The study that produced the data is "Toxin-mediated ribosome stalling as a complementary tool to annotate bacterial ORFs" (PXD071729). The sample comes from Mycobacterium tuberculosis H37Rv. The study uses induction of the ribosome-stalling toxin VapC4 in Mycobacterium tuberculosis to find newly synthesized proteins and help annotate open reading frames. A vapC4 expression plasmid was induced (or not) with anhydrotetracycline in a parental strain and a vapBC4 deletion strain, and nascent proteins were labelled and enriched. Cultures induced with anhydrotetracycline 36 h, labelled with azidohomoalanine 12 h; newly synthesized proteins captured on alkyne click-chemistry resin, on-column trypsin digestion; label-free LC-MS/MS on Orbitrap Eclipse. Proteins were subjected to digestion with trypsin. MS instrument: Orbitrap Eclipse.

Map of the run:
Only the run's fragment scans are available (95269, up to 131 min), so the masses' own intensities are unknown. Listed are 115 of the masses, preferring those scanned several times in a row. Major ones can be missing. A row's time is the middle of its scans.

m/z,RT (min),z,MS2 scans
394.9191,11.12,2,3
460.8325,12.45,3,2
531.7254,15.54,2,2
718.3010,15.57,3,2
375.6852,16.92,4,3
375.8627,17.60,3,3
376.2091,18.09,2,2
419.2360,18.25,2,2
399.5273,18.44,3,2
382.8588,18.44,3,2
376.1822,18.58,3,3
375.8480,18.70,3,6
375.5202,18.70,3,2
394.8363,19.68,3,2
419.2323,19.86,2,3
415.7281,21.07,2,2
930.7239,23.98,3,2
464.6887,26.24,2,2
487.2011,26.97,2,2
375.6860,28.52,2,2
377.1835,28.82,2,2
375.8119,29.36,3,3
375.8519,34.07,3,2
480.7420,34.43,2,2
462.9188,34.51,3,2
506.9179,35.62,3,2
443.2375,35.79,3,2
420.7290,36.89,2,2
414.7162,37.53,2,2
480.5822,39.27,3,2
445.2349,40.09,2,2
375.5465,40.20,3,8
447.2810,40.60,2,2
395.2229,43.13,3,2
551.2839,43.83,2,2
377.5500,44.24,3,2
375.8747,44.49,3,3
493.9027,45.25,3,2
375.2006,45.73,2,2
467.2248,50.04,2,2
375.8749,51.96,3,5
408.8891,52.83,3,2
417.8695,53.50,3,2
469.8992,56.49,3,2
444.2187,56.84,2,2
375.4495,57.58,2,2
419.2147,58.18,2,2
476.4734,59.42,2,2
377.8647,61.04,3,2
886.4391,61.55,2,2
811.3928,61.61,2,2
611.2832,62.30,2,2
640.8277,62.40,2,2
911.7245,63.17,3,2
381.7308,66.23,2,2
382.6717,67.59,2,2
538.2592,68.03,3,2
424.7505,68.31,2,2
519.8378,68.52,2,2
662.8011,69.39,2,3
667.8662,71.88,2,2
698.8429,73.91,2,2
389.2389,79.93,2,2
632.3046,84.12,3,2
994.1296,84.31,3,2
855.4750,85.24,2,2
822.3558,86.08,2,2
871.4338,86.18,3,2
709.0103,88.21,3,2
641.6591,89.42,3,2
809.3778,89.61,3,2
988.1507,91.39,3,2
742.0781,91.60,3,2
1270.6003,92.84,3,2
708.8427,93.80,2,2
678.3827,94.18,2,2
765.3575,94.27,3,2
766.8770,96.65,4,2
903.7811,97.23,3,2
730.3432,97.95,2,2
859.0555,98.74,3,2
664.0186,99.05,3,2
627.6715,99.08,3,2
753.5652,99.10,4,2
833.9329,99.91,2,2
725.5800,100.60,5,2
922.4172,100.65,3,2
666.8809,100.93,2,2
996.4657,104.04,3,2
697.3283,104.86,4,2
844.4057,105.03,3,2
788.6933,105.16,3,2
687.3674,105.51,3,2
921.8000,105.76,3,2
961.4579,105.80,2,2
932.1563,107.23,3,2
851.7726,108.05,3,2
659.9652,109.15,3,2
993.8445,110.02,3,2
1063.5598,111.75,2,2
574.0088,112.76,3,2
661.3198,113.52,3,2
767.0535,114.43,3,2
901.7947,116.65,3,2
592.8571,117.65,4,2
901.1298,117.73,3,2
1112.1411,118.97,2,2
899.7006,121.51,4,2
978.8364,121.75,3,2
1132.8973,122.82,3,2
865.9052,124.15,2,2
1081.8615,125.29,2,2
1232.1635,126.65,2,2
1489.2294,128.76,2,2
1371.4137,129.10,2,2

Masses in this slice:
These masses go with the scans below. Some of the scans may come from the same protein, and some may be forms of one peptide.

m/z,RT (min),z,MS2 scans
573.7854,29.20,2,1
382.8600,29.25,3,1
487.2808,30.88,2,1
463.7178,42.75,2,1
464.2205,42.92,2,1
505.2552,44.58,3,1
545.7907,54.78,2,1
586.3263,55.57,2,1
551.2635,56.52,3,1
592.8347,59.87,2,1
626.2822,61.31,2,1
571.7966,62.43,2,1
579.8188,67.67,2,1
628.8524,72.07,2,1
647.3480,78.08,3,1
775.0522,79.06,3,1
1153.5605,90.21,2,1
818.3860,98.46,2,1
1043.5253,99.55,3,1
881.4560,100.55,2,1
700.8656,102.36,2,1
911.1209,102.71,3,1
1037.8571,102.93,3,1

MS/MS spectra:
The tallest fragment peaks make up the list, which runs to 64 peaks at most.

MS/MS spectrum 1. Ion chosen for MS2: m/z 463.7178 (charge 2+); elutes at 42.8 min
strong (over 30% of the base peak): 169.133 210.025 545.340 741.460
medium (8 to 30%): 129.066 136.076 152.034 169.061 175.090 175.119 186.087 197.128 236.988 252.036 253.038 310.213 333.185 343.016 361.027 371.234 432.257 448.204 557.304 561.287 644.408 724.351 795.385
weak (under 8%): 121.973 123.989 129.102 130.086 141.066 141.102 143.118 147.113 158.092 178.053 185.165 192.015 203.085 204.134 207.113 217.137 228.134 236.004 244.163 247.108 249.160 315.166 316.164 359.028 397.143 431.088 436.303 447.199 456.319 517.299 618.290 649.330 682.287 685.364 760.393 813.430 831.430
What each peak is:
y1 +K: 147.113
y2 +G: 204.134
y4 +DE: 448.204
y5 +I: 561.287
y6 +Y: 724.351
y7 +A: 795.385
b2 +MA: 203.085
y1-H2O: 129.102
y1-NH3: 130.086
y3-H2O: 315.166
a2: 175.090
imm(Y): 136.076
Proposed sequence: MAYIDEGK (prob. 0.90)
From: Haloalkane dehalogenase 3 (dhaA, P9WMR9)
Apparently also in the isolation window: GQPVLVGTR, 2+, precursor 463.77. Ions: y1 175.119, b2 186.087, y3 333.185, y4 432.257, y5 545.340, y6 644.408, y7 741.460

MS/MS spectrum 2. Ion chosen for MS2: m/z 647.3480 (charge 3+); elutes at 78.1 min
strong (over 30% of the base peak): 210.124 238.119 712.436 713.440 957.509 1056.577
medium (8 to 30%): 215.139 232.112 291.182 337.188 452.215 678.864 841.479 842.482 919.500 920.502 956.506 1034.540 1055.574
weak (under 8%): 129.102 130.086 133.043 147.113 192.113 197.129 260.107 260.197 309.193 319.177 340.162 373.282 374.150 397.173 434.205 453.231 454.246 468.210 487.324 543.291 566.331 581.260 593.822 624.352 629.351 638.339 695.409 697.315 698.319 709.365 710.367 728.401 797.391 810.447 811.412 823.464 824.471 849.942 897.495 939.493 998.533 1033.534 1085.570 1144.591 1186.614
What each peak is: -
Proposed sequence: none found

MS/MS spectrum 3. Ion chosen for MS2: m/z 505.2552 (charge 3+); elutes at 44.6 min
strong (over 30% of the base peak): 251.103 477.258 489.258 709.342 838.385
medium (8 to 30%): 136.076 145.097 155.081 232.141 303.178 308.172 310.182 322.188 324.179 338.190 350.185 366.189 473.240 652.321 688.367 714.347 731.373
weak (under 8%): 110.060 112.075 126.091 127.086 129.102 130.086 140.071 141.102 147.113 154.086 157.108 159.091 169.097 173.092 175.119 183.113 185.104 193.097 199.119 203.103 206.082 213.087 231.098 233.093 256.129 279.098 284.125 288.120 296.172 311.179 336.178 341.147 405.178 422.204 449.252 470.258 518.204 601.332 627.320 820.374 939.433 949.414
What each peak is: -
Proposed sequence: unidentified
Several fragments fit a peptide of similar m/z: ATEGYWAGR, 2+, precursor 505.74. Ions: b2 173.092, y1 175.119, y2 232.141, y3 303.178, y4 489.258, y5 652.321, y6 709.342, y7 838.385, y8 939.433

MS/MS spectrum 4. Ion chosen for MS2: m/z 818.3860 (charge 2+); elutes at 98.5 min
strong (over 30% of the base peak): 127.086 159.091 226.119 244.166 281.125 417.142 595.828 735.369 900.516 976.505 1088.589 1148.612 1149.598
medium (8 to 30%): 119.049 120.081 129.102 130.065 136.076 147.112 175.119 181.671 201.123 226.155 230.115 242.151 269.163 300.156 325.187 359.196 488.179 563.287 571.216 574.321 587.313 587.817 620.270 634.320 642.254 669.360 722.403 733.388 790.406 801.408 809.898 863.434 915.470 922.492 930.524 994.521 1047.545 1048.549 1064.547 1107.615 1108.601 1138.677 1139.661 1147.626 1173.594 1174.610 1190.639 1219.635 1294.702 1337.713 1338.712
What each peak is:
y1 +K: 147.112
y2 +P: 244.166
y3 +D: 359.196
y5 +GF: 563.287
y6 +A: 634.320
y7 +T: 735.369
y8 +Q: 863.434
y9 +L: 976.505
y10 +A: 1047.545
y11 +T: 1148.612
y12 +A: 1219.635
b3 +DDW: 417.142
b4 +A: 488.179
y1-H2O: 129.102
y2-H2O: 226.155
b5-H2O: 571.216
b6-H2O: 642.254
TAG internal: 230.115
imm(F): 120.081
imm(W): 159.091
y10 M+1: 1048.549
Proposed sequence: DDWATALQTAGFDPK (prob. 0.99)
From: Putative S-adenosyl-L-methionine-dependent methyltransferase Rv0830 (Rv0830, P9WFI3)

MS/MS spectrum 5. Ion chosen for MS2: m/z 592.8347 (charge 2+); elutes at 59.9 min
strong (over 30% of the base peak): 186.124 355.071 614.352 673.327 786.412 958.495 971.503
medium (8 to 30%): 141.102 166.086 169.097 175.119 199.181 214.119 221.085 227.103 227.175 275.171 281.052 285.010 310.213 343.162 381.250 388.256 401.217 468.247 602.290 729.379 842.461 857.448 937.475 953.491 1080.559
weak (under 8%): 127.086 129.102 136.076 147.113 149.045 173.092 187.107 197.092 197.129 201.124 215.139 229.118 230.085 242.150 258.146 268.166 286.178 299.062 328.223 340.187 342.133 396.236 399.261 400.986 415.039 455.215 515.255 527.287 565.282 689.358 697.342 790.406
What each peak is:
y1 +R: 175.119
y3 +PE: 401.217
y4 +N: 515.255
y5 +S: 602.290
y6 +A: 673.327
y7 +I: 786.412
y8 +A: 857.448
y9 +T: 958.495
b2 +LL: 227.175
b3 +T: 328.223
b4 +A: 399.261
y10-H2O++: 527.287
b3-H2O: 310.213
b4-H2O: 381.250
a2: 199.181
LTA-H2O internal: 268.166
LTA internal: 286.178
Proposed sequence: LLTAIASNPER (prob. 0.99)
From: Probable transcriptional regulatory protein (Possibly TetR-family) (Rv0158, O53641)

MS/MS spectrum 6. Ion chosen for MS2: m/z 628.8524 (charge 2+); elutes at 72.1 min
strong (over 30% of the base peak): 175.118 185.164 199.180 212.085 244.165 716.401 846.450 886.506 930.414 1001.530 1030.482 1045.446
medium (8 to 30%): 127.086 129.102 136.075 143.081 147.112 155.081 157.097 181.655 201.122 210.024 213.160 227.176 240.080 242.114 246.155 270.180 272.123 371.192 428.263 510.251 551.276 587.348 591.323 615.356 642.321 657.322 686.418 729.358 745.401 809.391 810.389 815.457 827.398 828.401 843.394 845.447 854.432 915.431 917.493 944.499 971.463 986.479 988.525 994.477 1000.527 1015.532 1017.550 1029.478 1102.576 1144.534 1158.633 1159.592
What each peak is:
y1 +R: 175.118
y2 +A: 246.155
y5 +QQL: 615.356
y6 +T: 716.401
y8 +GL: 886.506
y9 +N[Deamidated]: 1001.530
b2 +VG: 157.097
b4 +VN[Deamidated]: 371.192
a2: 129.102
Proposed sequence: VGVN[Deamidated]GLTQQLAR (prob. 0.99)
From: Uncharacterized oxidoreductase Rv0769 (Rv0769, P9WGQ9)

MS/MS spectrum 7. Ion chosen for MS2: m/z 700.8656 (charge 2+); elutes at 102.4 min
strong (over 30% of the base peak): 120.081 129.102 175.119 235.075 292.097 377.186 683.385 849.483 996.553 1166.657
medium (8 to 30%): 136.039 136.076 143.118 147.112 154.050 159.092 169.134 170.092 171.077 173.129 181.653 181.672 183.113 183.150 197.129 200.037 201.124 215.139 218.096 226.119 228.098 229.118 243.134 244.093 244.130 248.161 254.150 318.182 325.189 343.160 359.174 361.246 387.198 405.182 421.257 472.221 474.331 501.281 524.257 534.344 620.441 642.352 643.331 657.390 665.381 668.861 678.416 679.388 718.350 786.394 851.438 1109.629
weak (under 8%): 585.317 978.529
What each peak is:
y1 +K: 147.112
y2 +T: 248.161
y3 +L: 361.246
y4 +L: 474.331
y6 +GF: 678.416
y8 +GN: 849.483
y9 +F: 996.553
y10 +L: 1109.629
y11 +G: 1166.657
b2 +SM[Oxidation]: 235.075
b3 +G: 292.097
b4 +L: 405.182
y1-H2O: 129.102
y9-H2O: 978.529
b2-CH4SO: 171.077
b3-CH4SO: 228.098
a4: 377.186
LT-H2O internal: 197.129
LT internal: 215.139
GLF internal: 318.182
imm(F): 120.081
Proposed sequence: SM[Oxidation]GLFGNGFLLTK (prob. 0.99)
From: Carboxylic ester hydrolase LipN (lipN, P95125)

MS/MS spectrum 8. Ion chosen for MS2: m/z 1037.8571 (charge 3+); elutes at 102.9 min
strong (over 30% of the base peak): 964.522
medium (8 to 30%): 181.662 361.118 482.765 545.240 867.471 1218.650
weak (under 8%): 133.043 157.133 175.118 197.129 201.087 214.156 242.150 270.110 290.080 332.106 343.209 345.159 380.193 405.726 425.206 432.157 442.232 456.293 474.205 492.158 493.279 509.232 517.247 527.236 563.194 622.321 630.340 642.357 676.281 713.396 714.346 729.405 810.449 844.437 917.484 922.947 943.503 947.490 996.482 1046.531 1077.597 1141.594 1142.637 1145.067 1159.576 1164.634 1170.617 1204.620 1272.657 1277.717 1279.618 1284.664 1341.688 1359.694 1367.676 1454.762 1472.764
What each peak is:
y1 +R: 175.118
y3 +PA: 343.209
y4 +I: 456.293
y6 +GE: 642.357
y7 +A: 713.396
y8 +P: 810.449
y8++: 405.726
y9 +G: 867.471
y10 +P: 964.522
y10++: 482.765
y11 +I: 1077.597
y12 +S: 1164.634
y13 +L: 1277.717
y24++: 1218.650
b3 +AIC[Carbamidomethyl]: 345.159
b4 +E: 474.205
b5 +A: 545.240
b6 +M: 676.281
y10-NH3: 947.490
a2: 157.133
a5: 517.247
EA internal: 201.087
QI-CO internal: 214.156
QI internal: 242.150
C[Carbamidomethyl]E internal: 290.080
C[Carbamidomethyl]EA internal: 361.118
PGPQ internal: 380.193
C[Carbamidomethyl]EAM internal: 492.158
PGPQI internal: 493.279
PGPAGE internal: 509.232
PGPQIH internal: 630.340
imm(C(cam)): 133.043
Proposed sequence: AIC[Carbamidomethyl]EAMPGPQIHVDVTDLSIPGPAGEIPAR (prob. 0.99)
From: Carboxylic ester hydrolase LipN (lipN, P95125)

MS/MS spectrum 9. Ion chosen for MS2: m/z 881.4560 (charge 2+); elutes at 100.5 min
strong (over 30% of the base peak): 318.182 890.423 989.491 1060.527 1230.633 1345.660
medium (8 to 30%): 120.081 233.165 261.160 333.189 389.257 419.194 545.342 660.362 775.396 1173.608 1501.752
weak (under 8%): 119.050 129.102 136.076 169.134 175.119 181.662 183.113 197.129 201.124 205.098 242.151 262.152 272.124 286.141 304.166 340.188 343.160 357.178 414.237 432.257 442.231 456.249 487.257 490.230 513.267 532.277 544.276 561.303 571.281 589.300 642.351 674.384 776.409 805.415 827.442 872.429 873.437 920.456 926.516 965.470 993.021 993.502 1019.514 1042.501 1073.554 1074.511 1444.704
What each peak is:
y1 +R: 175.119
y2 +S: 262.152
y3 +A: 333.189
y4 +V: 432.257
y5 +I: 545.342
y6 +D: 660.362
y7 +D: 775.396
y8 +D: 890.423
y9 +V: 989.491
y10 +A: 1060.527
y11 +L: 1173.608
y12 +G: 1230.633
y13 +D: 1345.660
y15 +GV: 1501.752
b2 +IF: 261.160
b3 +G: 318.182
b5 +VD: 532.277
b6 +G: 589.300
a2: 233.165
a6: 561.303
FG internal: 205.098
GLA internal: 242.151
GVD internal: 272.124
DGL internal: 286.141
FGV internal: 304.166
DGLA internal: 357.178
FGVD internal: 419.194
imm(F): 120.081
Proposed sequence: IFGVDGLAVDDDIVASR (prob. 0.99)
From: Carboxylic ester hydrolase LipN (lipN, P95125)

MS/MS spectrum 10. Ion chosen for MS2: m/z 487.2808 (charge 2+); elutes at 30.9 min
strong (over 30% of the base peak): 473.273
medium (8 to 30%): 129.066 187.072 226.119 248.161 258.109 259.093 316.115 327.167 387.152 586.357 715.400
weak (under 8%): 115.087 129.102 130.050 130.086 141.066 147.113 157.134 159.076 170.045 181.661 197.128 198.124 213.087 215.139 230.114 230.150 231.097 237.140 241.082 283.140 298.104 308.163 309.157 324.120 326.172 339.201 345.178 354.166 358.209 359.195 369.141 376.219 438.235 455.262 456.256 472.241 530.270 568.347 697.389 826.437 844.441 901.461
What each peak is:
y1 +K: 147.113
y2 +T: 248.161
b2 +EE: 259.093
y1-H2O: 129.102
y1-NH3: 130.086
y2-H2O: 230.150
b2-H2O: 241.082
b3-H2O: 354.166
a2: 231.097
Proposed sequence: EELLAVATK (prob. 0.55); alternatively another sequence or form (prob. 0.45)
From: Probable transcriptional regulatory protein (Possibly TetR-family) (Rv0158, O53641), if the peptide is right
Apparently also in the isolation window: AGEEIPQTK, 2+, precursor 486.75. Ions: b2 129.066, b3 258.109, y3 376.219, b4 387.152, y4 473.273, y5 586.357, y6 715.400, y7 844.441, y8 901.461

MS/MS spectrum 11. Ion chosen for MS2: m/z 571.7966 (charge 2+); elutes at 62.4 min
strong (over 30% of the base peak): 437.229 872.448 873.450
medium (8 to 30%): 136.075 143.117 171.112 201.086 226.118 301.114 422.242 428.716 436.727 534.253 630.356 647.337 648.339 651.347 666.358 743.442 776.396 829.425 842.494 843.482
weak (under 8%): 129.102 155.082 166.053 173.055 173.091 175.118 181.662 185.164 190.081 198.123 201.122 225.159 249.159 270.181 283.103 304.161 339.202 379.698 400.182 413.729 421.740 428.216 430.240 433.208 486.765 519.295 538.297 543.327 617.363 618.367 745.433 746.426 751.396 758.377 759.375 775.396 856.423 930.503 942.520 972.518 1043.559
What each peak is:
y1 +R: 175.118
y4 +YTV: 538.297
y5 +Q: 666.358
y6 +Y: 829.425
y7 +L: 942.520
b2 +EA: 201.086
y5-H2O: 648.339
a2: 173.091
imm(Y): 136.075
Proposed sequence: EALYQYTVR (prob. 0.90)
From: Probable transcriptional regulatory protein (Possibly TetR-family) (Rv0158, O53641)
Apparently also in the isolation window: VAVPQLTEER, 2+, precursor 571.32. Ions: b2 171.112, b3 270.181, y2 304.161, y4 534.253, y5 647.337, y6 775.396, y7 872.448

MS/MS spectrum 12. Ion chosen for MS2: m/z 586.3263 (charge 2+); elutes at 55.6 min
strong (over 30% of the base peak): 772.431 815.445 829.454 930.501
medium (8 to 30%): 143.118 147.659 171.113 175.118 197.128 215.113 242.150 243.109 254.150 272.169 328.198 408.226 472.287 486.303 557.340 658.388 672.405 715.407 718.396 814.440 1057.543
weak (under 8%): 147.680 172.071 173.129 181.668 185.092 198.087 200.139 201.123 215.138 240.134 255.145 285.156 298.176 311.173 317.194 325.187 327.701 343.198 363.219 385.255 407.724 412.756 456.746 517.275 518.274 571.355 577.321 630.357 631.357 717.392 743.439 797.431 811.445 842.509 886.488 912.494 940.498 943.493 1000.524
What each peak is:
y1 +R: 175.118
y2 +P: 272.169
y3 +L: 385.255
y4 +T: 486.303
y5 +A: 557.340
y6 +T: 658.388
y7 +G: 715.407
y8 +G: 772.431
y9 +G: 829.454
y10 +T: 930.501
b3 +AGL: 242.150
b4 +T: 343.198
y2-NH3: 255.145
y9-H2O: 811.445
y10-H2O: 912.494
y10-H2O++: 456.746
b4-H2O: 325.187
p-H2O++: 577.321
GGG internal: 172.071
LT-H2O internal: 197.128
LT internal: 215.138
Proposed sequence: AGLTGGGTATLPR (prob. 0.99)
From: tRNA threonylcarbamoyladenosine biosynthesis protein TsaE (tsaE, P9WFS7)
Apparently also in the isolation window: LGGGAPSLAEAAR, 2+, precursor 585.32. Ions: b2 171.113, b4 285.156, y3 317.194, y5 517.275, y6 630.357, y7 717.392, y8 814.440

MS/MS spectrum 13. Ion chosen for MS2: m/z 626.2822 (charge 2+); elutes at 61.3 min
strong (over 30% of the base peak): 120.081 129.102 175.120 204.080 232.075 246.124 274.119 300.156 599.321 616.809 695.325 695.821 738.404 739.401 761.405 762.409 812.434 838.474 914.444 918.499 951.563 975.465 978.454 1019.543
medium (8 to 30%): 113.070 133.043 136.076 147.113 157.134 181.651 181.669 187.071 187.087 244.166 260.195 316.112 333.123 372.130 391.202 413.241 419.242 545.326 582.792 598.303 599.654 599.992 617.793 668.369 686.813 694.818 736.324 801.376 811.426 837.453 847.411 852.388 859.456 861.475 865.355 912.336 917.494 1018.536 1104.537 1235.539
What each peak is:
y1 +K: 147.113
y2 +P: 244.166
y3 +M[Oxidation]: 391.202
y6 +ETD: 736.324
y7 +E: 865.355
y8 +L: 978.454
b2 +SW: 274.119
y1-H2O: 129.102
y8-CH4SO: 914.444
a2: 246.124
Proposed sequence: SWLEETDM[Oxidation]PK (prob. 0.90)
From: Haloalkane dehalogenase 3 (dhaA, P9WMR9)

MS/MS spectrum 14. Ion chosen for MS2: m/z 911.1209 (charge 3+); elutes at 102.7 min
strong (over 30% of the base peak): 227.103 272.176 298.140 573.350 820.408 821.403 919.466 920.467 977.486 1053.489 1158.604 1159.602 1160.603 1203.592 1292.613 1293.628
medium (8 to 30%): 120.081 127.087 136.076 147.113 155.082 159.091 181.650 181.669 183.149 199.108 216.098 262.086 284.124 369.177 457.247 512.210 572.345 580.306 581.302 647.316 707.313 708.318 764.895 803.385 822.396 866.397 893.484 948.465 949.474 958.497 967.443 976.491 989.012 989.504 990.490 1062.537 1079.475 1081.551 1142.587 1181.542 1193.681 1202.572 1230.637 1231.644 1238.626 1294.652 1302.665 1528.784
What each peak is: -
Proposed sequence: no confident match
Several fragments fit a peptide of similar m/z: THGAGPADLVGPEPEAAPLEQMGLGWK, 3+, precursor 910.12. Ions: y1 147.113, b8 707.313, b10 919.466, y8 948.465, b11 976.491, y10 1158.604, b13 1202.572

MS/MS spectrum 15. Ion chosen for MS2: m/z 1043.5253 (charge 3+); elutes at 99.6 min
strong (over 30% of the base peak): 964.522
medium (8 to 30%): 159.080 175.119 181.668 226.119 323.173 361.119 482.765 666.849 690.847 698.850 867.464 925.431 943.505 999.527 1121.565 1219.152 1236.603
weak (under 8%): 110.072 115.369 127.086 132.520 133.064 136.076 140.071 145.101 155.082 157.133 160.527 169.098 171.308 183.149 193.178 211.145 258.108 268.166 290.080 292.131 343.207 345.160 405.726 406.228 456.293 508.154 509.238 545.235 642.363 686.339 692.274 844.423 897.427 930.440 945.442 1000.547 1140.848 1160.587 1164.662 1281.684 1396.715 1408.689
What each peak is:
y1 +R: 175.119
y3 +PA: 343.207
y4 +I: 456.293
y6 +GE: 642.363
y8++ +PA: 405.726
y9 +G: 867.464
y10 +P: 964.522
y10++: 482.765
b3 +AIC[Carbamidomethyl]: 345.160
b5 +EA: 545.235
b6 +M[Oxidation]: 692.274
a2: 157.133
GPA internal: 226.119
AGE internal: 258.108
IPG internal: 268.166
PGPA internal: 323.173
C[Carbamidomethyl]EA internal: 361.119
C[Carbamidomethyl]EAM[Oxidation] internal: 508.154
PGPAGE internal: 509.238
imm(H): 110.072
y8++ M+1: 406.228
Proposed sequence: AIC[Carbamidomethyl]EAM[Oxidation]PGPQIHVDVTDLSIPGPAGEIPAR via the M+1 peak (prob. 0.90)
From: Carboxylic ester hydrolase LipN (lipN, P95125)

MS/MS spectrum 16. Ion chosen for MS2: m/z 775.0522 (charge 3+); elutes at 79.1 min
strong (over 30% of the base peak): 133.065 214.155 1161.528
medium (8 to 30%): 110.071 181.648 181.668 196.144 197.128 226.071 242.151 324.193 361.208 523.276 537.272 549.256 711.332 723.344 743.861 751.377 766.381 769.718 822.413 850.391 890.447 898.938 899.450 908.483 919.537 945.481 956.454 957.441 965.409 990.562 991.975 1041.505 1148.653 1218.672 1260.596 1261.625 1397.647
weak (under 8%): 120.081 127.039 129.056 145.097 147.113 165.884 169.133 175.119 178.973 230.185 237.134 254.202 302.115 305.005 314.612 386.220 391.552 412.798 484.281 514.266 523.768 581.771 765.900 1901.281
What each peak is:
y1 +K: 147.113
y5: 549.256
y8 +VSD: 850.391
y9 +D: 965.409
y11 +PV: 1161.528
y12 +V: 1260.596
y13 +H: 1397.647
y18++: 898.938
y19++ +D: 956.454
y20++ +A: 991.975
y21++ +V: 1041.505
b2 +QI: 242.151
b3-NH3: 324.193
b10-H2O: 908.483
b11-H2O++: 523.276
b11-NH3++: 523.768
a2: 214.155
VP-CO internal: 169.133
VP internal: 197.128
HV internal: 237.134
imm(H): 110.071
Proposed sequence: QIVADGGTAIHVPVDVSDEDSAK (prob. 0.99)
From: Uncharacterized oxidoreductase Rv0769 (Rv0769, P9WGQ9)

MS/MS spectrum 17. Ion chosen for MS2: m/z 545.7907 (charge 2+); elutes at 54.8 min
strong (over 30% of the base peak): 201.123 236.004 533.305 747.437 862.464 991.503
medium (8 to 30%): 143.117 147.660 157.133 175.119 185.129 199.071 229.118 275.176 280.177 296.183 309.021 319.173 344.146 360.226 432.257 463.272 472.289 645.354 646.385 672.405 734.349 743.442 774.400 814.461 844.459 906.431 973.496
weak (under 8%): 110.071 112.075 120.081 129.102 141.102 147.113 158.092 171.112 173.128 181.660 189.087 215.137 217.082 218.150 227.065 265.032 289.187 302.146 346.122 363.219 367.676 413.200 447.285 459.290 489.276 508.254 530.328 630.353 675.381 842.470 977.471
What each peak is:
y1 +R: 175.119
y3 +GS: 319.173
y4 +L: 432.257
y5 +T: 533.305
y6 +L: 646.385
y7 +T: 747.437
y8 +D: 862.464
y9 +E: 991.503
b2 +VE: 229.118
b3 +D: 344.146
y1-NH3: 158.092
y3-NH3: 302.146
y8-H2O: 844.459
y9-H2O: 973.496
a2: 201.123
LG-CO internal: 143.117
LG internal: 171.112
DT-CO internal: 189.087
DT-H2O internal: 199.071
TL internal: 215.137
DT internal: 217.082
EDT internal: 346.122
Proposed sequence: VEDTLTLGSR (prob. 0.99)
From: tRNA threonylcarbamoyladenosine biosynthesis protein TsaE (tsaE, P9WFS7)

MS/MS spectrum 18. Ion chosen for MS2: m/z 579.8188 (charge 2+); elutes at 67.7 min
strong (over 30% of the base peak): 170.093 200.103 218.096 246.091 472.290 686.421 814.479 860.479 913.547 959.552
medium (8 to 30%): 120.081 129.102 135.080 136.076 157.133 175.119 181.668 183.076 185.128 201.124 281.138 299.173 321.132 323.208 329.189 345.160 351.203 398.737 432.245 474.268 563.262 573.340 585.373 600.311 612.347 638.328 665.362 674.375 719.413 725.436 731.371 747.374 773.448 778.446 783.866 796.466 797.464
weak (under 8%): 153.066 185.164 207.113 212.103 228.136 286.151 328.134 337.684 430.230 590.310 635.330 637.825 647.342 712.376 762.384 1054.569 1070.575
What each peak is:
y1 +R: 175.119
y4 +PLS: 472.290
y5 +I: 585.373
y6 +T: 686.421
y7 +Q: 814.479
y8 +V: 913.547
b2 +NM: 246.091
b3 +V: 345.160
y7-H2O: 796.466
y7-H2O++: 398.737
b3-NH3: 328.134
a2: 218.096
Proposed sequence: NMVQTIPLSR (prob. 0.99)
From: Uncharacterized oxidoreductase Rv0769 (Rv0769, P9WGQ9)
Apparently also in the isolation window: AQVSSIVGLER, 2+, precursor 579.83. Ions: b2 200.103, b3 299.173, y4 474.268, y5 573.340, y7 773.448, y8 860.479, y9 959.552

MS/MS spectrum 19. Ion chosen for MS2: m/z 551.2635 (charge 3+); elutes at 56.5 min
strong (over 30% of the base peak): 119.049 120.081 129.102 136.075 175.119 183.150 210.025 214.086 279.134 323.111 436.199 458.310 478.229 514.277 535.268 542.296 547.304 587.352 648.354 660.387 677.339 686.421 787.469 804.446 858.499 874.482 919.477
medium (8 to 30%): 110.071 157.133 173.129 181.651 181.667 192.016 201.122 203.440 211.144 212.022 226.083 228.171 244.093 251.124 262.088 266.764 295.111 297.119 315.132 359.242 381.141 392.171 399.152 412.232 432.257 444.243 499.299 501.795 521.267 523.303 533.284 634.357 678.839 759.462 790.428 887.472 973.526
What each peak is:
y1 +R: 175.119
y3 +C[Carbamidomethyl]T: 436.199
y4 +V: 535.268
y5 +L: 648.354
y7 +GV: 804.446
y8 +D: 919.477
y12++: 678.839
b2 +FM[Oxidation]: 295.111
imm(H): 110.071
imm(F): 120.081
Proposed sequence: FM[Oxidation]SVNHDGVLVC[Carbamidomethyl]TR via the M+1 peak (prob. 0.99)
From: Uncharacterized oxidoreductase Rv0769 (Rv0769, P9WGQ9)

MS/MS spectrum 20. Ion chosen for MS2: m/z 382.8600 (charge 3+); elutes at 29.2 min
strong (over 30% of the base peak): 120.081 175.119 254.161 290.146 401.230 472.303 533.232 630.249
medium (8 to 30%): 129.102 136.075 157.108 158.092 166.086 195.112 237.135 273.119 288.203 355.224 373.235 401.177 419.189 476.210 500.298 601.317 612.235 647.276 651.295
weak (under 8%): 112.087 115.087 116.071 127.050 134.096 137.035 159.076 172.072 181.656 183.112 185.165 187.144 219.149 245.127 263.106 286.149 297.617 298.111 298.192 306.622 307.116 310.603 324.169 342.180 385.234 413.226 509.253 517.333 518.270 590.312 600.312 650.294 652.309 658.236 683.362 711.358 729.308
What each peak is:
y1 +R: 175.119
y2 +D: 290.146
y3 +E: 419.189
y4 +G: 476.210
y5 +G: 533.232
y6 +N: 647.276
b2 +RP: 254.161
b3 +F: 401.230
b4 +V: 500.298
y1-H2O: 157.108
y1-NH3: 158.092
y2-NH3: 273.119
y3-H2O: 401.177
y6-NH3: 630.249
b2-NH3: 237.135
b7-NH3: 711.358
a3: 373.235
a4: 472.303
NG internal: 172.072
PF internal: 245.127
imm(R-NH3): 112.087
imm(F): 120.081
Proposed sequence: RPFVNGGEDR (prob. 0.99)
From: Haloalkane dehalogenase 3 (dhaA, P9WMR9)

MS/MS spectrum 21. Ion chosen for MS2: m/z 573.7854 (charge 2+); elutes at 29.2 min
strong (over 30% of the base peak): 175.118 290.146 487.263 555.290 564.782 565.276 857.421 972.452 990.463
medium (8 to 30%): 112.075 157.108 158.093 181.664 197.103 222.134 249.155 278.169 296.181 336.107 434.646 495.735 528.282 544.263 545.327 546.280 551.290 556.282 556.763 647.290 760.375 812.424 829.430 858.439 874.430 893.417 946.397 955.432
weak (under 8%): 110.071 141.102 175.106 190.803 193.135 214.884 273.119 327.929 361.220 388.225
What each peak is:
y1 +R: 175.118
y2 +D: 290.146
y8: 893.417
y9 +P: 990.463
y9++: 495.735
b8: 857.421
b9 +D: 972.452
y1-H2O: 157.108
y1-NH3: 158.093
y2-NH3: 273.119
b9-NH3: 955.432
a8: 829.430
p-H2O++: 564.782
p-NH3++: 565.276
Proposed sequence: RPFVNGGEDR (prob. 0.90)
From: Haloalkane dehalogenase 3 (dhaA, P9WMR9)

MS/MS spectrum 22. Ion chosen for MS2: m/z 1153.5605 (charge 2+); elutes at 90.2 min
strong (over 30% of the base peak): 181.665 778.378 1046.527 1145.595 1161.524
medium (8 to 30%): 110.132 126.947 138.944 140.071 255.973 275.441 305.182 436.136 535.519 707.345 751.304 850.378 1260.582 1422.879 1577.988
Against scan 16, this peptide measures about 17.03 Da lighter. The peaks in common include scan 16's y8, y11 and y12.
What each peak is:
y3 +SAK: 305.182
y7: 751.304
y8 +V: 850.378
y11 +PVD: 1161.524
y12 +V: 1260.582
b11: 1046.527
b12 +V: 1145.595
b9-H2O: 778.378
Proposed sequence: [Gln->pyro-Glu]-QIVADGGTAIHVPVDVSDEDSAK (prob. 0.60); alternatively another sequence or form (prob. 0.40)
From: Uncharacterized oxidoreductase Rv0769 (Rv0769, P9WGQ9), if the peptide is right

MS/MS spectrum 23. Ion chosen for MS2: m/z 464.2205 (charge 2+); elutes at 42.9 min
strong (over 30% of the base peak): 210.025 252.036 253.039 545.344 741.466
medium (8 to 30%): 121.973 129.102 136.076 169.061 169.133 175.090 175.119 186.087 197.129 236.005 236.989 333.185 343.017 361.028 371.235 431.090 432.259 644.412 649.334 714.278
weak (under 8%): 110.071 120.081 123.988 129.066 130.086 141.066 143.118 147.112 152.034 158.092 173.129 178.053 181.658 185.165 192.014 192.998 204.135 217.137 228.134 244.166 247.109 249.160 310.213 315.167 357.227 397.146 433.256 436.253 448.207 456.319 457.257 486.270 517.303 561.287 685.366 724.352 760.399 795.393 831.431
What each peak is:
y1 +K: 147.112
y2 +G: 204.135
y4 +DE: 448.207
y5 +I: 561.287
y6 +Y: 724.352
y7 +A: 795.393
y1-H2O: 129.102
y1-NH3: 130.086
y3-H2O: 315.167
a2: 175.090
imm(Y): 136.076
Proposed sequence: MAYIDEGK via the M+1 peak (prob. 0.90)
From: Haloalkane dehalogenase 3 (dhaA, P9WMR9)

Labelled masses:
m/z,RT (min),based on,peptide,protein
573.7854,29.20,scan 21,RPFVNGGEDR,dhaA
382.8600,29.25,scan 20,RPFVNGGEDR,dhaA
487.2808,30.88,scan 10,EELLAVATK (uncertain),"Probable transcriptional regulatory protein (Possibly TetR-family) (O53641), if the peptide is right"
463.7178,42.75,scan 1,MAYIDEGK,dhaA
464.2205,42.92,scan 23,MAYIDEGK via the M+1 peak,dhaA
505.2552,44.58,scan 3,unknown,-
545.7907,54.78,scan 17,VEDTLTLGSR,tsaE
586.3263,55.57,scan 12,AGLTGGGTATLPR,tsaE
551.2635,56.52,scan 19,FM[Oxidation]SVNHDGVLVC[Carbamidomethyl]TR via the M+1 peak,Rv0769
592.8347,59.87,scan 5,LLTAIASNPER,Probable transcriptional regulatory protein (Possibly TetR-family) (O53641)
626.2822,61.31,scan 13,SWLEETDM[Oxidation]PK,dhaA
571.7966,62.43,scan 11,EALYQYTVR,Probable transcriptional regulatory protein (Possibly TetR-family) (O53641)
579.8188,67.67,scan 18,NMVQTIPLSR,Rv0769
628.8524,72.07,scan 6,VGVN[Deamidated]GLTQQLAR,Rv0769
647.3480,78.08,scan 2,unknown,-
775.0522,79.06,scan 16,QIVADGGTAIHVPVDVSDEDSAK,Rv0769
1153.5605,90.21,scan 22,[Gln->pyro-Glu]-QIVADGGTAIHVPVDVSDEDSAK (uncertain),"Rv0769, if the peptide is right"
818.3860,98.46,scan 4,DDWATALQTAGFDPK,Rv0830
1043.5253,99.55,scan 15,AIC[Carbamidomethyl]EAM[Oxidation]PGPQIHVDVTDLSIPGPAGEIPAR via the M+1 peak,lipN
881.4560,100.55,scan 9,IFGVDGLAVDDDIVASR,lipN
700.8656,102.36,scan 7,SM[Oxidation]GLFGNGFLLTK,lipN
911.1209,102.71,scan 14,unknown,-
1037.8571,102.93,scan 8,AIC[Carbamidomethyl]EAMPGPQIHVDVTDLSIPGPAGEIPAR,lipN

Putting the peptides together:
- Scans 1, 13, 20, 21 and 23: 3 peptides of Haloalkane dehalogenase 3 (dhaA, P9WMR9). These scans cover residues 22-29, 193-202 and 230-239 of its 300 residues.
- Scans 5 and 11: 2 peptides of Probable transcriptional regulatory protein (Possibly TetR-family) (Rv0158, O53641). These scans cover residues 84-103 of its 214 residues. Scan 10 may belong here too.
- Scans 6, 16, 18 and 19: 4 peptides of Uncharacterized oxidoreductase Rv0769 (Rv0769, P9WGQ9). These scans cover residues 47-69, 111-124, 158-169 and 202-211 of its 248 residues. Scan 22 may belong here too.
- Scans 7, 8, 9 and 15: 3 peptides of Carboxylic ester hydrolase LipN (lipN, P95125). These scans cover residues 74-90, 95-124 and 259-271 of its 376 residues.
- Scans 12 and 17: 2 peptides of tRNA threonylcarbamoyladenosine biosynthesis protein TsaE (tsaE, P9WFS7). These scans cover residues 14-36 of its 168 residues.